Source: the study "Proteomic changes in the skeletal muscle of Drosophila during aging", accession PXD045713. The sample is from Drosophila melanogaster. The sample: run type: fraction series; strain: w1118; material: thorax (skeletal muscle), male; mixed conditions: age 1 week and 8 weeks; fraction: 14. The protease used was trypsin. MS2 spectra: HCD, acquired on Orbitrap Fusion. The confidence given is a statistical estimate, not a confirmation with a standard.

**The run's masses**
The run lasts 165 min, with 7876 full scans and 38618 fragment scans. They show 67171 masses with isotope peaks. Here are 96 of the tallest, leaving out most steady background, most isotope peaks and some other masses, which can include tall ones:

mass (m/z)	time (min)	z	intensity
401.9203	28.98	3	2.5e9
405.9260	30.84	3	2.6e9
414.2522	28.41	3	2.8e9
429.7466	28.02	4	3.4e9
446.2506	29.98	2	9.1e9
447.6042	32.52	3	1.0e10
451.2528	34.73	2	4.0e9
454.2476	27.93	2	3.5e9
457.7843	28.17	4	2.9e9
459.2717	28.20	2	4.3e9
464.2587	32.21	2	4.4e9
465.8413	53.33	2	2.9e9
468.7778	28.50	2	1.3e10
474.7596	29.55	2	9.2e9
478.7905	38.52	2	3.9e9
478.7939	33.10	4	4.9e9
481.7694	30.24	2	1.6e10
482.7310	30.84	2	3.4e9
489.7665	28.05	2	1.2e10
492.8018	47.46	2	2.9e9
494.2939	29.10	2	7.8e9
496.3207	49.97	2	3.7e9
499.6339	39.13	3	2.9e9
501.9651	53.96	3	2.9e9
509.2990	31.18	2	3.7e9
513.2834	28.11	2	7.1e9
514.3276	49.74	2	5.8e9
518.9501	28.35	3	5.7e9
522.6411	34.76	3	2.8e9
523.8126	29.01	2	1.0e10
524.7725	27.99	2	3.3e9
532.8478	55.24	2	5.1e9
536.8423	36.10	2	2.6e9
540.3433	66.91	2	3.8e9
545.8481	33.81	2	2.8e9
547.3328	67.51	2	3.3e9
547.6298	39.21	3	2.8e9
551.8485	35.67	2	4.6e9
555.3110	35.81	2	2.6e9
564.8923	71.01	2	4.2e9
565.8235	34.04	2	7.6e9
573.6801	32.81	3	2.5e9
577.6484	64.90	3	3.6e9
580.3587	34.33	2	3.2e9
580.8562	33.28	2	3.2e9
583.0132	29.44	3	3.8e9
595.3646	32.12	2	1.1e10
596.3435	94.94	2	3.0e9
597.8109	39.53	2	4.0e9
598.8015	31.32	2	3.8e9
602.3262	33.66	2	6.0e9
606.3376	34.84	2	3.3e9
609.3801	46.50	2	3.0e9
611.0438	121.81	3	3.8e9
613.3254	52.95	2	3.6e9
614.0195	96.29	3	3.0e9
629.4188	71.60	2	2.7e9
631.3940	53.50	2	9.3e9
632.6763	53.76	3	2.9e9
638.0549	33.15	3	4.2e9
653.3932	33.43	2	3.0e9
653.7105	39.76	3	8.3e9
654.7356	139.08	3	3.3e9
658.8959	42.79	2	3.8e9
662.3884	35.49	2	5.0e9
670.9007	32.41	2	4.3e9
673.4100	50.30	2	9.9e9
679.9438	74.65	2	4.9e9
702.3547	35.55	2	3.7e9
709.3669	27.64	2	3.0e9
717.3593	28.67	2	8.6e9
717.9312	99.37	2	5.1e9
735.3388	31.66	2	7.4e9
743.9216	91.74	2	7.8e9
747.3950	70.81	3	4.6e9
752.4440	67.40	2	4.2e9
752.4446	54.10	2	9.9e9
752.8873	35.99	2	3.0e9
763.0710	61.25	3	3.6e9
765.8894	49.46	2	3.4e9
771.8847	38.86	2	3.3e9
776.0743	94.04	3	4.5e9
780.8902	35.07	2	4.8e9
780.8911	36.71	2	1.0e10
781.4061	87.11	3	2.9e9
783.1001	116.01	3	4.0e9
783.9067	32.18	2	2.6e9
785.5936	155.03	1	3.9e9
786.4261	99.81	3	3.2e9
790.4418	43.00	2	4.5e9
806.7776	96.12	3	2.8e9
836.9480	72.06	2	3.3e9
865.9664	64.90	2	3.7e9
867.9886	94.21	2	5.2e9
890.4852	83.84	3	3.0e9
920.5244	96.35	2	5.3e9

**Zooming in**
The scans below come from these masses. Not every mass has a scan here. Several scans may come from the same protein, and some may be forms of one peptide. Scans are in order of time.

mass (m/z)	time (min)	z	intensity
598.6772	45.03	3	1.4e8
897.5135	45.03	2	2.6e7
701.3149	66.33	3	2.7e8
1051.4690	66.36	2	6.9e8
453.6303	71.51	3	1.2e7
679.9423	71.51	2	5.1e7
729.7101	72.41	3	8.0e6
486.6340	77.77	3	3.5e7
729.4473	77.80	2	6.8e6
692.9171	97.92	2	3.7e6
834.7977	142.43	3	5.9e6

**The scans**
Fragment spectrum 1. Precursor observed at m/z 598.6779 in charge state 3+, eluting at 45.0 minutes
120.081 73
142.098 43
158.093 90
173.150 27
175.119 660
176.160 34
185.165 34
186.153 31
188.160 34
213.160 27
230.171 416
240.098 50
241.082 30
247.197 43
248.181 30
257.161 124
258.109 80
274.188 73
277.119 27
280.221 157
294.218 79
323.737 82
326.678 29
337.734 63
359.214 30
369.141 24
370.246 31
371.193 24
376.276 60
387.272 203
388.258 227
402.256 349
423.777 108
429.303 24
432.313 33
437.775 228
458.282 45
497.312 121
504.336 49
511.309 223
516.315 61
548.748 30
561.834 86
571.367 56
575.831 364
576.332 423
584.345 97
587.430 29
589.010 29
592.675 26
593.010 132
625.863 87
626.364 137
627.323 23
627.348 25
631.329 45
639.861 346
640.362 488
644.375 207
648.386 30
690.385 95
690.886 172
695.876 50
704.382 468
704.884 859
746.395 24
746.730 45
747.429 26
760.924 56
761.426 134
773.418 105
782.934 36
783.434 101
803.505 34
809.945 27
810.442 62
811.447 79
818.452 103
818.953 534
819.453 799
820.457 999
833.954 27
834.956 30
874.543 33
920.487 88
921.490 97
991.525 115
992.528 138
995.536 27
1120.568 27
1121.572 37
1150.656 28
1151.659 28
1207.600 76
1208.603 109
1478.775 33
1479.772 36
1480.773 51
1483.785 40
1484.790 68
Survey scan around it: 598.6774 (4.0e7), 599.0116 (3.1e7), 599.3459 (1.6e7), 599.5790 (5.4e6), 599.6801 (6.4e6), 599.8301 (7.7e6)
Labelled peaks:
  175.119 y1 +R
  274.188 y2 +V
  387.272 y3 +I
  516.315 y4 +E
  644.375 y5 +Q
  773.418 y6 +E
  920.487 y7 +F
  991.525 y8 +A
  1120.568 y9 +E
  1207.600 y10 +S
  587.430 b1 +(tmt)-K(tmt)
  294.218 b1++
  337.734 b2++ +S
  803.505 b3 +E
  402.256 b3++
  874.543 b4 +A
  437.775 b4++
  511.309 b5++ +F
  1150.656 b6 +E
  575.831 b6++
  639.861 b7++ +Q
  704.382 b8++ +E
  760.924 b9++ +I
  158.093 y1-NH3
  257.161 y2-NH3
  370.246 y3-NH3
  626.364 y5-H2O
  627.348 y5-NH3
  592.675 precursor-H2O+++
  371.193 int. QEI
  120.081 F immonium
  230.171 tag ion
  576.332 b6++ isotope
  640.362 b7++ isotope
  921.490 y7 isotope
  992.528 y8 isotope
  1121.572 y9 isotope
  1151.659 b6 isotope
  1208.603 y10 isotope
Sequence: (tmt)-K(tmt)SEAFEQEIVR, secure, 99%

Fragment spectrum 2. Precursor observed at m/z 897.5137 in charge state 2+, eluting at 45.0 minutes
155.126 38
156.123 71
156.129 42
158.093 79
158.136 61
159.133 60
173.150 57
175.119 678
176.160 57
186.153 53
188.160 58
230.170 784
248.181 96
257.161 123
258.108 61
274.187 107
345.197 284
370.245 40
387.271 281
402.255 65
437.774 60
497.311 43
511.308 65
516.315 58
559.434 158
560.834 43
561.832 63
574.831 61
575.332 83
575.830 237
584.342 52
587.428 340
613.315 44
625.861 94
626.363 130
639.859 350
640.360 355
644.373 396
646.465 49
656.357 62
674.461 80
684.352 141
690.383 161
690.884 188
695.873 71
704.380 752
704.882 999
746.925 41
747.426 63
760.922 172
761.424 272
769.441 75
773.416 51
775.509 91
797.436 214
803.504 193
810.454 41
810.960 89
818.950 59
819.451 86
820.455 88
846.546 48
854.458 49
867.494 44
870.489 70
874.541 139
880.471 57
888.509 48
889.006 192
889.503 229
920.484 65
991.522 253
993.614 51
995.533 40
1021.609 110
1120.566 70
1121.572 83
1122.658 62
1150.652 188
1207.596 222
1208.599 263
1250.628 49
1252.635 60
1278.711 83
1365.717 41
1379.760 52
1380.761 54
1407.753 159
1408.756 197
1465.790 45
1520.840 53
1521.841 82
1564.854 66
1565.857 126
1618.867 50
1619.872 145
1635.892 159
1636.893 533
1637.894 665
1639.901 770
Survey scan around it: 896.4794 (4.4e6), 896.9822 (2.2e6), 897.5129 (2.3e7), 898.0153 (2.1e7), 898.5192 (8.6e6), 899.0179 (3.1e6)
Same neutral mass as scan 1, in a different charge state and at about the same time. Recurring here: scan 1's y3, y4, y5, y6, y7, y8, y9 and y10.
Labelled peaks:
  175.119 y1 +R
  274.187 y2 +V
  387.271 y3 +I
  516.315 y4 +E
  644.373 y5 +Q
  773.416 y6 +E
  920.484 y7 +F
  991.522 y8 +A
  1120.566 y9 +E
  1207.596 y10 +S
  587.428 b1 +(tmt)-K(tmt)
  674.461 b2 +S
  803.504 b3 +E
  874.541 b4 +A
  1021.609 b5 +F
  511.308 b5++
  1150.652 b6 +E
  575.830 b6++
  1278.711 b7 +Q
  639.859 b7++
  1407.753 b8 +E
  704.380 b8++
  1520.840 b9 +I
  760.922 b9++
  810.454 b10++ +V
  158.093 y1-NH3
  257.161 y2-NH3
  370.245 y3-NH3
  626.363 y5-H2O
  695.873 b8-NH3++
  559.434 a1
  646.465 a2
  775.509 a3
  846.546 a4
  993.614 a5
  1122.658 a6
  1379.760 a8
  888.509 precursor-H2O++
  889.006 precursor-NH3++
  230.170 tag ion
  640.360 b7++ isotope
  704.882 b8++ isotope
  761.424 b9++ isotope
  889.503 precursor-NH3++ isotope
  1121.572 y9 isotope
  1208.599 y10 isotope
  1380.761 a8 isotope
  1408.756 b8 isotope
  1521.841 b9 isotope
Sequence: (tmt)-K(tmt)SEAFEQEIVR, secure, 99%

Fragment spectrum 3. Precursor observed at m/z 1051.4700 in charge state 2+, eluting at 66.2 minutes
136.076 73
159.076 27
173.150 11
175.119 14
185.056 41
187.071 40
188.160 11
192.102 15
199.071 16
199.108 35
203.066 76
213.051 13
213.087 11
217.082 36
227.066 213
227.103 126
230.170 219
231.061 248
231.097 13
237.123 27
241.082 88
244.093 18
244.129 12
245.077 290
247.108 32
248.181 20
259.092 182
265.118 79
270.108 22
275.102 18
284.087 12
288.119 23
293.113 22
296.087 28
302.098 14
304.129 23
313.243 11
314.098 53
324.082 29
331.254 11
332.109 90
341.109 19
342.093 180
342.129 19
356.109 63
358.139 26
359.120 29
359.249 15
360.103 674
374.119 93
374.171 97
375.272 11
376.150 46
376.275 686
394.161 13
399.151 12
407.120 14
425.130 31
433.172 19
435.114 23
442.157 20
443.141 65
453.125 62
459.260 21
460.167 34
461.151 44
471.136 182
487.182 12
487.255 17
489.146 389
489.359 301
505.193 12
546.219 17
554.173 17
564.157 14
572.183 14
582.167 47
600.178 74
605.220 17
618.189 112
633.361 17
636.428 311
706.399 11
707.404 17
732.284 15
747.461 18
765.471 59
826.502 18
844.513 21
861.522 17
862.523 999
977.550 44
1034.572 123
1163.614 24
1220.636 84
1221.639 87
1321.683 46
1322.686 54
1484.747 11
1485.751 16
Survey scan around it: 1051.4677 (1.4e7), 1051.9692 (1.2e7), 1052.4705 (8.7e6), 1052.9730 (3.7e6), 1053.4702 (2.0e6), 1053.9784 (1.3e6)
Labelled peaks:
  376.275 y1 +K(tmt)
  489.359 y2 +I
  636.428 y3 +F
  765.471 y4 +E
  862.523 y5 +P
  977.550 y6 +D
  1034.572 y7 +G
  1163.614 y8 +E
  1220.636 y9 +G
  1321.683 y10 +T
  1484.747 y11 +Y
  245.077 b2 +(ac)-SD
  360.103 b3 +D
  489.146 b4 +E
  618.189 b5 +E
  359.249 y1-NH3
  747.461 y4-H2O
  844.513 y5-H2O
  227.066 b2-H2O
  342.093 b3-H2O
  471.136 b4-H2O
  600.178 b5-H2O
  217.082 a2
  332.109 a3
  461.151 a4
  159.076 int. TG
  187.071 int. GE
  199.108 int. PE-CO
  203.066 int. DD-CO
  213.087 int. DP
  227.103 int. PE
  231.061 int. DD
  231.097 int. EE-CO
  237.123 int. YT-CO
  241.082 int. EE-H2O
  244.093 int. GEG
  247.108 int. YT-H2O
  259.092 int. EE
  265.118 int. YT
  270.108 int. GDP
  275.102 int. EY-H2O
  284.087 int. EGD-H2O
  288.119 int. TGE
  293.113 int. EY
  302.098 int. EGD
  342.129 int. DPE
  356.109 int. DEE-H2O
  359.120 int. GEGD
  374.119 int. DEE
  374.171 int. PEF
  376.150 int. EYT-H2O
  394.161 int. EYT
  399.151 int. EGDP
  487.255 int. PEFI
  136.076 Y immonium
  230.170 tag ion
  1221.639 y9 isotope
  1322.686 y10 isotope
  1485.751 y11 isotope
Sequence: (ac)-SDDEEYTGEGDPEFIK(tmt), secure, 99%

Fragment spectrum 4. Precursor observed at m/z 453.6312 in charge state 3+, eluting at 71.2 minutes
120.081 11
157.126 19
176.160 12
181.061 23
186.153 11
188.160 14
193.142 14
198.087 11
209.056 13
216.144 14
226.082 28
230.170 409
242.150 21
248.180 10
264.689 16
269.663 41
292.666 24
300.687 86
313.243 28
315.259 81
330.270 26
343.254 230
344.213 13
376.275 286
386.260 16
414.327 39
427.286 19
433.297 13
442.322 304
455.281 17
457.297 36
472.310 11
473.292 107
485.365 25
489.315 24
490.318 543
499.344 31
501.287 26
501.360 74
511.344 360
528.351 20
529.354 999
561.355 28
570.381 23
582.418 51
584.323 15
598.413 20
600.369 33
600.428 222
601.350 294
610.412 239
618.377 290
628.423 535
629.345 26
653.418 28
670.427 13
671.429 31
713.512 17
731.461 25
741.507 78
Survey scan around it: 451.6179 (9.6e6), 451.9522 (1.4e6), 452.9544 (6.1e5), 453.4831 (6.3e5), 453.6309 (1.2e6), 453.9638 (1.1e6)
Labelled peaks:
  376.275 y1 +K(tmt)
  490.318 y2 +N
  618.377 y3 +Q
  731.461 y4 +I
  343.254 b1 +(tmt)-L
  442.322 b2 +V
  529.354 b3 +S
  628.423 b4 +V
  741.507 b5 +I
  472.310 y2-H2O
  473.292 y2-NH3
  600.369 y3-H2O
  601.350 y3-NH3
  511.344 b3-H2O
  610.412 b4-H2O
  315.259 a1
  414.327 a2
  501.360 a3
  600.428 a4
  713.512 a5
  242.150 int. IQ
  230.170 tag ion
Sequence: (tmt)-LVSVIQNK(tmt), secure, 99%

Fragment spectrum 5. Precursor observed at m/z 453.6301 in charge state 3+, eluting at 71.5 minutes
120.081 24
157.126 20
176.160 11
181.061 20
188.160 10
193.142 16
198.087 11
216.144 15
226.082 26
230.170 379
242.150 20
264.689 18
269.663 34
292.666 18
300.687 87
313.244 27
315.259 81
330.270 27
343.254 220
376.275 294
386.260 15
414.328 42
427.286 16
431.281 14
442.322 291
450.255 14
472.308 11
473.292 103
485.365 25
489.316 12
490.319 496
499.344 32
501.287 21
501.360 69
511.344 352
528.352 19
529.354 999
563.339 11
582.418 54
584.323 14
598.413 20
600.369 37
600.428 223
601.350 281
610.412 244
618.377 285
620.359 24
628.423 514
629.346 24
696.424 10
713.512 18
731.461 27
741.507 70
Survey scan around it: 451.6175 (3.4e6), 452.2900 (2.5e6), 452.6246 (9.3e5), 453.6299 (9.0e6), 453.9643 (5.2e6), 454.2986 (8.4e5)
Same precursor as scan 4 and at about the same time. Shared peaks include that scan's b2, b3, b4, b5, y1, y2, y3 and y4.
Labelled peaks:
  376.275 y1 +K(tmt)
  490.319 y2 +N
  618.377 y3 +Q
  731.461 y4 +I
  343.254 b1 +(tmt)-L
  442.322 b2 +V
  529.354 b3 +S
  628.423 b4 +V
  741.507 b5 +I
  472.308 y2-H2O
  473.292 y2-NH3
  600.369 y3-H2O
  601.350 y3-NH3
  511.344 b3-H2O
  610.412 b4-H2O
  315.259 a1
  414.328 a2
  501.360 a3
  600.428 a4
  713.512 a5
  242.150 int. IQ
  230.170 tag ion
Sequence: (tmt)-LVSVIQNK(tmt), secure, 99%

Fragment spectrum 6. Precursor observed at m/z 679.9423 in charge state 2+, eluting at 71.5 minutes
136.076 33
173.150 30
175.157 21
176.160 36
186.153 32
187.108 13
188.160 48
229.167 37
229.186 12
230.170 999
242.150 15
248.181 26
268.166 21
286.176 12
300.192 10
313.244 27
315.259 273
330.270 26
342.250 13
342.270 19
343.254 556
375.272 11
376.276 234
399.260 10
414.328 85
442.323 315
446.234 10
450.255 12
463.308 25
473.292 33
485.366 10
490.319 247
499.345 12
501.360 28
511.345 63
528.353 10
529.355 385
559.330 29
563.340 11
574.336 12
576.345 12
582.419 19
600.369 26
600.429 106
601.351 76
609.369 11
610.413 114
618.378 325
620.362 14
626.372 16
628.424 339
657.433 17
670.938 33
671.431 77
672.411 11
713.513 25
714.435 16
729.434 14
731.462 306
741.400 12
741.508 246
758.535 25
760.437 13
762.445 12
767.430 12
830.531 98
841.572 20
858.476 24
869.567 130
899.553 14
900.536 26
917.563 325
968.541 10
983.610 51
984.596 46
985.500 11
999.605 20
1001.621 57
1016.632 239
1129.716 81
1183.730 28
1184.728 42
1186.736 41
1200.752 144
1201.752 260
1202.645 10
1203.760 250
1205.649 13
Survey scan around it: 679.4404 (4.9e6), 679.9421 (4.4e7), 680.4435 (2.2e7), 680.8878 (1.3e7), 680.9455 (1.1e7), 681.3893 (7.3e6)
Same neutral mass as scan 5, at another charge and at about the same time. Recurring here: that scan's b2, b3, b4, b5, y1, y2, y3 and y4.
Labelled peaks:
  376.276 y1 +K(tmt)
  490.319 y2 +N
  618.378 y3 +Q
  731.462 y4 +I
  830.531 y5 +V
  917.563 y6 +S
  1016.632 y7 +V
  343.254 b1 +(tmt)-L
  442.323 b2 +V
  529.355 b3 +S
  628.424 b4 +V
  741.508 b5 +I
  869.567 b6 +Q
  983.610 b7 +N
  473.292 y2-NH3
  600.369 y3-H2O
  601.351 y3-NH3
  714.435 y4-NH3
  899.553 y6-H2O
  900.536 y6-NH3
  999.605 y7-NH3
  511.345 b3-H2O
  610.413 b4-H2O
  315.259 a1
  414.328 a2
  501.360 a3
  600.429 a4
  713.513 a5
  841.572 a6
  670.938 precursor-H2O++
  671.431 precursor-NH3++
  187.108 int. VS
  242.150 int. IQ
  268.166 int. VSV-H2O
  286.176 int. VSV
  300.192 int. SVI
  399.260 int. VSVI
  230.170 tag ion
Sequence: (tmt)-LVSVIQNK(tmt), secure, 99%

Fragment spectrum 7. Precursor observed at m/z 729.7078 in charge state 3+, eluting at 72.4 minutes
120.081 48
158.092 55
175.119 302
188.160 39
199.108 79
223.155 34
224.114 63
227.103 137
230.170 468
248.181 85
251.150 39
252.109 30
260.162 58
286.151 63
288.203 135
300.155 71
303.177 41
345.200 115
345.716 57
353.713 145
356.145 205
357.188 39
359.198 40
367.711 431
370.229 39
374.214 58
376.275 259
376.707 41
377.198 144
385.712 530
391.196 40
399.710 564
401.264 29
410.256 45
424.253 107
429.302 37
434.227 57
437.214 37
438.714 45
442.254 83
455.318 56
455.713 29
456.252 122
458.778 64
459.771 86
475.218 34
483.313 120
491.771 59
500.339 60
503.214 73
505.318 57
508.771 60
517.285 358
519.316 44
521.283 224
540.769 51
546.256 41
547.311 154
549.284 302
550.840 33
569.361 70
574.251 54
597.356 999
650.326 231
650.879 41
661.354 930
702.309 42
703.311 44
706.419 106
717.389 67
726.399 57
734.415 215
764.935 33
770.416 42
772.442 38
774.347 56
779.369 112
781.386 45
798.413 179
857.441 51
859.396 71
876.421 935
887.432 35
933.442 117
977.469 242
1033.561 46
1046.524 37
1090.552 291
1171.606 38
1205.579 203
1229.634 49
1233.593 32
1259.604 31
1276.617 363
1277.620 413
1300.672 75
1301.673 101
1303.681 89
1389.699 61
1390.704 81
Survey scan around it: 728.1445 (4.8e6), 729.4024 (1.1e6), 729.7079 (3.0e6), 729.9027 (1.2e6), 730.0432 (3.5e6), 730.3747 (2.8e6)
Labelled peaks:
  175.119 y1 +R
  303.177 y2 +Q
  374.214 y3 +A
  521.283 y4 +F
  650.326 y5 +E
  779.369 y6 +E
  876.421 y7 +P
  438.714 y7++
  977.469 y8 +T
  1090.552 y9 +L
  1205.579 y10 +D
  1276.617 y11 +A
  1389.699 y12 +L
  434.227 b2 +(tmt)-M(ox)G
  547.311 b3 +I
  661.354 b4 +N
  798.413 b5 +H
  399.710 b5++
  456.252 b6++ +L
  491.771 b7++ +A
  549.284 b8++ +D
  158.092 y1-NH3
  286.151 y2-NH3
  357.188 y3-NH3
  859.396 y7-NH3
  370.229 b2-CH4SO
  483.313 b3-CH4SO
  597.356 b4-CH4SO
  734.415 b5-CH4SO
  781.386 b5-NH3
  391.196 b5-NH3++
  1033.561 b8-CH4SO
  540.769 b8-NH3++
  519.316 a3
  770.416 a5
  199.108 int. TP
  223.155 int. HL-CO
  224.114 int. NH-CO
  227.103 int. PE
  251.150 int. HL
  252.109 int. NH
  300.155 int. LAD
  356.145 int. PEE
  437.214 int. HLAD
  503.214 int. PEEF
  574.251 int. PEEFA
  702.309 int. PEEFAQ
  120.081 F immonium
  230.170 tag ion
  1277.620 y11 isotope
  1390.704 y12 isotope
Sequence: (tmt)-M(ox)GINHLADLTPEEFAQR, secure, 99%

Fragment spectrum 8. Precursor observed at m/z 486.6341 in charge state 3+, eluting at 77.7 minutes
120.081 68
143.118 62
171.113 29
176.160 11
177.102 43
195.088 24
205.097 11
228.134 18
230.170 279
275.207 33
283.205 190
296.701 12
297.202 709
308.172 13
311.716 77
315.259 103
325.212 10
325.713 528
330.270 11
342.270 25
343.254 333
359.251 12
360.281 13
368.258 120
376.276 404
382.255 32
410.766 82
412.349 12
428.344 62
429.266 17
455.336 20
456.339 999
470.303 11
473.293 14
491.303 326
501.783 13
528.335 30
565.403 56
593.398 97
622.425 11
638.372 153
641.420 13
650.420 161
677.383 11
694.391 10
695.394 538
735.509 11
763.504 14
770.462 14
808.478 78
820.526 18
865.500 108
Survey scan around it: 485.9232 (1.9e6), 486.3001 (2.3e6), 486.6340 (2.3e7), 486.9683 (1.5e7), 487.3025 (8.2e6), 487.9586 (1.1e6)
Labelled peaks:
  376.276 y1 +K(tmt)
  491.303 y2 +D
  638.372 y3 +F
  695.394 y4 +G
  808.478 y5 +L
  865.500 y6 +G
  501.783 y7++ +H
  343.254 b1 +(tmt)-I
  456.339 b2 +L
  593.398 b3 +H
  297.202 b3++
  650.420 b4 +G
  325.713 b4++
  763.504 b5 +L
  382.255 b5++
  820.526 b6 +G
  410.766 b6++
  359.251 y1-NH3
  473.293 y2-H2O
  677.383 y4-H2O
  315.259 a1
  428.344 a2
  565.403 a3
  622.425 a4
  735.509 a5
  143.118 int. GL-CO
  171.113 int. GL
  177.102 int. GF-CO
  195.088 int. HG
  205.097 int. GF
  228.134 int. GLG
  308.172 int. LHG
  120.081 F immonium
  230.170 tag ion
Sequence: (tmt)-ILHGLGFDK(tmt), secure, 99%

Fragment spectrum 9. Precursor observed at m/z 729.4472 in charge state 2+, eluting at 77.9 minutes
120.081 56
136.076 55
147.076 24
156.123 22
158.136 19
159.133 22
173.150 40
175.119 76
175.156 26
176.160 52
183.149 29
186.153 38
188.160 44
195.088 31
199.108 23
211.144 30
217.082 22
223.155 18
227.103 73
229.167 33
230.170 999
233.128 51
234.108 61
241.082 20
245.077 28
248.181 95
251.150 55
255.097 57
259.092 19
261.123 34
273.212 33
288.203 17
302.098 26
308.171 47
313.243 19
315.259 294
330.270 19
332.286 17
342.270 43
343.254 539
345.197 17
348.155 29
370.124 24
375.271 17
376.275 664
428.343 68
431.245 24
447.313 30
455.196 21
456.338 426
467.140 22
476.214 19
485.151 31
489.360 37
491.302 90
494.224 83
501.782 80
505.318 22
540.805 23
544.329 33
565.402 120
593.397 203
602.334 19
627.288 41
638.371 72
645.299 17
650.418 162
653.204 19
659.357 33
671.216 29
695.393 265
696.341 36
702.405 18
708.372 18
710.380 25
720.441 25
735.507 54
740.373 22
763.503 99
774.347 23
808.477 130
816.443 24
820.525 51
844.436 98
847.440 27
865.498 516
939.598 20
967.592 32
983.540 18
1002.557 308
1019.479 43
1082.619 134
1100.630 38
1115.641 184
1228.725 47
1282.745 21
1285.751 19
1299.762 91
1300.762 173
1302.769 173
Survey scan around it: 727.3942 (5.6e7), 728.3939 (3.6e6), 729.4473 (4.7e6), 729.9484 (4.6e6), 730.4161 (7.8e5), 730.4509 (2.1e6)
The same neutral mass as scan 8, in a different charge state and at about the same time. Shared peaks include scan 8's b6, y1, y2, y3, y4, y5, y6 and y7++.
Labelled peaks:
  376.275 y1 +K(tmt)
  491.302 y2 +D
  638.371 y3 +F
  695.393 y4 +G
  808.477 y5 +L
  865.498 y6 +G
  1002.557 y7 +H
  501.782 y7++
  1115.641 y8 +L
  343.254 b1 +(tmt)-I
  456.338 b2 +L
  593.397 b3 +H
  650.418 b4 +G
  763.503 b5 +L
  820.525 b6 +G
  967.592 b7 +F
  1082.619 b8 +D
  315.259 a1
  428.343 a2
  565.402 a3
  735.507 a5
  939.598 a7
  720.441 precursor-H2O++
  195.088 int. HG
  223.155 int. LH-CO
  251.150 int. LH
  308.171 int. LHG
  120.081 F immonium
  230.170 tag ion
Sequence: (tmt)-ILHGLGFDK(tmt), secure, 99%

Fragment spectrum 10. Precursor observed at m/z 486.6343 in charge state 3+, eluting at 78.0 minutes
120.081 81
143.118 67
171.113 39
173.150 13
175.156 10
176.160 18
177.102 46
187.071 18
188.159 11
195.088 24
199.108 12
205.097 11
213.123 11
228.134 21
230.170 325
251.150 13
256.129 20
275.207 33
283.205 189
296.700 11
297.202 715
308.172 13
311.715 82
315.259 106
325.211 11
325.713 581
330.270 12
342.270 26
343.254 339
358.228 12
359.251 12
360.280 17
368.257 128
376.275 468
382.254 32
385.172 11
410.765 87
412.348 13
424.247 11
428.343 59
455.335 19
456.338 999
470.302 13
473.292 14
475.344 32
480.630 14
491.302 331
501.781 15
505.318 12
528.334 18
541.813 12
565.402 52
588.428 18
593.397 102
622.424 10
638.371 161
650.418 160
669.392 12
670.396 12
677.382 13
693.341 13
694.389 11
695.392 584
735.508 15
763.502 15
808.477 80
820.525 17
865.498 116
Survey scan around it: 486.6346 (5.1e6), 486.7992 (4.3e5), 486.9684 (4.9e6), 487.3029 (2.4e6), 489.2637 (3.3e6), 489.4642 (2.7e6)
The same precursor as scan 8 and at about the same time. The peaks in common include scan 8's b6++, y1, y2, y3, y4, y5, y6 and y7++.
Labelled peaks:
  376.275 y1 +K(tmt)
  491.302 y2 +D
  638.371 y3 +F
  695.392 y4 +G
  808.477 y5 +L
  865.498 y6 +G
  501.781 y7++ +H
  343.254 b1 +(tmt)-I
  456.338 b2 +L
  593.397 b3 +H
  297.202 b3++
  650.418 b4 +G
  325.713 b4++
  763.502 b5 +L
  382.254 b5++
  820.525 b6 +G
  410.765 b6++
  541.813 b8++ +FD
  359.251 y1-NH3
  473.292 y2-H2O
  677.382 y4-H2O
  424.247 y6-H2O++
  315.259 a1
  428.343 a2
  565.402 a3
  622.424 a4
  735.508 a5
  480.630 precursor-H2O+++
  143.118 int. GL-CO
  171.113 int. GL
  177.102 int. GF-CO
  195.088 int. HG
  205.097 int. GF
  228.134 int. GLG
  251.150 int. LH
  308.172 int. LHG
  120.081 F immonium
  230.170 tag ion
Sequence: (tmt)-ILHGLGFDK(tmt), secure, 99%

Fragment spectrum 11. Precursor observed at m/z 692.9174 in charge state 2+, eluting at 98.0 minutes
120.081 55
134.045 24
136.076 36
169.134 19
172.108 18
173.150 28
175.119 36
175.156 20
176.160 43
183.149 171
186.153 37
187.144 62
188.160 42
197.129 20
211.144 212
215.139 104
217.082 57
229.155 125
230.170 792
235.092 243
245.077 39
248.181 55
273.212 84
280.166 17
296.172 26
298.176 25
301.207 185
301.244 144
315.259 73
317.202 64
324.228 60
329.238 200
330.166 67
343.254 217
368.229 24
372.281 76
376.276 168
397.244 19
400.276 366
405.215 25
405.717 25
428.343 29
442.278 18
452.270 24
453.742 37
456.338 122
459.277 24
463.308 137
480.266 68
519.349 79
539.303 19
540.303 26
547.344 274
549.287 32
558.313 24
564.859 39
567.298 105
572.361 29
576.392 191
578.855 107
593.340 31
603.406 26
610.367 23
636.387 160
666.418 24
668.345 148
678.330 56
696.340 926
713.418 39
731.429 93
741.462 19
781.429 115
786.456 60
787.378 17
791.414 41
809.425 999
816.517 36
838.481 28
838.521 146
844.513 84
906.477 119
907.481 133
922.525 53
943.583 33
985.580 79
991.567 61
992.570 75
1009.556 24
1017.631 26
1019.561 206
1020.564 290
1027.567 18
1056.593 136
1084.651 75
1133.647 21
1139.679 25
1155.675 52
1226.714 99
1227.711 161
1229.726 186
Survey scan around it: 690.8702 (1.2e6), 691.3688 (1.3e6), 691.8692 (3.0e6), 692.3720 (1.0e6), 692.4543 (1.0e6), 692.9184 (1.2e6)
Labelled peaks:
  376.276 y1 +K(tmt)
  463.308 y2 +S
  576.392 y3 +I
  838.481 y5 +FD
  1056.593 y7 +AF
  329.238 b1 +(tmt)-V
  400.276 b2 +A
  547.344 b3 +F
  922.525 b6 +FDI
  1009.556 b7 +S
  301.244 a1
  372.281 a2
  519.349 a3
  120.081 F immonium
  230.170 tag ion
Sequence: (tmt)-VAFFDISK(tmt), secure, 98%

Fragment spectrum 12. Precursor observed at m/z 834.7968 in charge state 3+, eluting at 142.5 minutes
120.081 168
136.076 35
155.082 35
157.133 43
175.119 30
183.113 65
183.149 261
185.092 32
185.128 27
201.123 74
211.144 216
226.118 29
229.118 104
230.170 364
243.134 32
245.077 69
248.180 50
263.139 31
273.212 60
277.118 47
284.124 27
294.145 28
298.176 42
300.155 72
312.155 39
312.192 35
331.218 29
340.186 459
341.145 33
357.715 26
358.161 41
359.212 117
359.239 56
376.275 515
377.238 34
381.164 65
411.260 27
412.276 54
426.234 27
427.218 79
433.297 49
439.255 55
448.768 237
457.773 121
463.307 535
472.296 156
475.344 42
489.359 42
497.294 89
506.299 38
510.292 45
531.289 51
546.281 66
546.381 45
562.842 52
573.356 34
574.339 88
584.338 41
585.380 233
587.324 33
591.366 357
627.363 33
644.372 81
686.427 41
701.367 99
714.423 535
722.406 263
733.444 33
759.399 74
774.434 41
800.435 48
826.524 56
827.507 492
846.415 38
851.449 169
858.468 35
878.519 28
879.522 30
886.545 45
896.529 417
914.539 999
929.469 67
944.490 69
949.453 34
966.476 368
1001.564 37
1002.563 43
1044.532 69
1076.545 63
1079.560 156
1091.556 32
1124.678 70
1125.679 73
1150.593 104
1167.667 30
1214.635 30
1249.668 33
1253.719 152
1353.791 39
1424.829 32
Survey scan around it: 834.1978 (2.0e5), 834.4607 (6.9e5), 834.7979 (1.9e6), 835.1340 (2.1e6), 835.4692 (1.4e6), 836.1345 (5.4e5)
Labelled peaks:
  376.275 y1 +K(tmt)
  463.307 y2 +S
  591.366 y3 +Q
  722.406 y4 +M
  851.449 y5 +E
  966.476 y6 +D
  1079.560 y7 +I
  1150.593 y8 +A
  1249.668 y9 +V
  359.212 b1 +(tmt)-E
  472.296 b2 +I
  585.380 b3 +I
  714.423 b4 +E
  827.507 b5 +L
  914.539 b6 +S
  1124.678 b8 +PI
  1253.719 b9 +E
  573.356 y3-H2O
  574.339 y3-NH3
  949.453 y6-NH3
  896.529 b6-H2O
  331.218 a1
  686.427 a4
  886.545 a6
  157.133 int. AI-CO
  183.113 int. LS-H2O
  183.149 int. PI-CO
  185.092 int. SP
  185.128 int. AI
  201.123 int. LS
  211.144 int. PI
  229.118 int. EV
  243.134 int. IE
  245.077 int. DE
  298.176 int. LSP
  300.155 int. EVA
  340.186 int. PIE
  358.161 int. IDE
  411.260 int. LSPI
  427.218 int. ELSP
  439.255 int. PIEV
  510.292 int. PIEVA
  230.170 tag ion
  1125.679 b8 isotope
Sequence: (tmt)-EIIELSPIEVAIDEMQSK(tmt), secure, 99%

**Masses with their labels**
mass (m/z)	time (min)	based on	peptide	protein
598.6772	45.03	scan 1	(tmt)-K(tmt)SEAFEQEIVR	AlaRS
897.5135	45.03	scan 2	(tmt)-K(tmt)SEAFEQEIVR	AlaRS
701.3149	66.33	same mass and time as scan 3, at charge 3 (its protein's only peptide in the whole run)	(ac)-SDDEEYTGEGDPEFIK(tmt)	Isoform 6 of Troponin T, skeletal muscle (P19351-6) (or a close relative) (rests on one peptide)
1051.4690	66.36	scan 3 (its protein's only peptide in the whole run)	(ac)-SDDEEYTGEGDPEFIK(tmt)	Isoform 6 of Troponin T, skeletal muscle (P19351-6) (or a close relative) (rests on one peptide)
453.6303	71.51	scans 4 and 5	(tmt)-LVSVIQNK(tmt)	AlaRS
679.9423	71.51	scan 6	(tmt)-LVSVIQNK(tmt)	AlaRS
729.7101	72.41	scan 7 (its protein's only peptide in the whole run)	(tmt)-M(ox)GINHLADLTPEEFAQR	cer (rests on one peptide)
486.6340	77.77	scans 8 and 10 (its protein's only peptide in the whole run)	(tmt)-ILHGLGFDK(tmt)	ATP-binding cassette sub-family F member 2 (Q9VXR5) (rests on one peptide)
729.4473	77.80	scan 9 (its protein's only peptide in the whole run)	(tmt)-ILHGLGFDK(tmt)	ATP-binding cassette sub-family F member 2 (Q9VXR5) (rests on one peptide)
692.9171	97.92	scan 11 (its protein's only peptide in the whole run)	(tmt)-VAFFDISK(tmt)	rig (rests on one peptide)
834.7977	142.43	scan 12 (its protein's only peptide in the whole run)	(tmt)-EIIELSPIEVAIDEMQSK(tmt)	Ziz (rests on one peptide)

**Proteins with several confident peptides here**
- Scans 1, 2, 4, 5 and 6: 2 peptides of Alanine--tRNA ligase, cytoplasmic (AlaRS, Q9VLM8). These scans cover residues 246-253 and 766-776 of its 966 residues.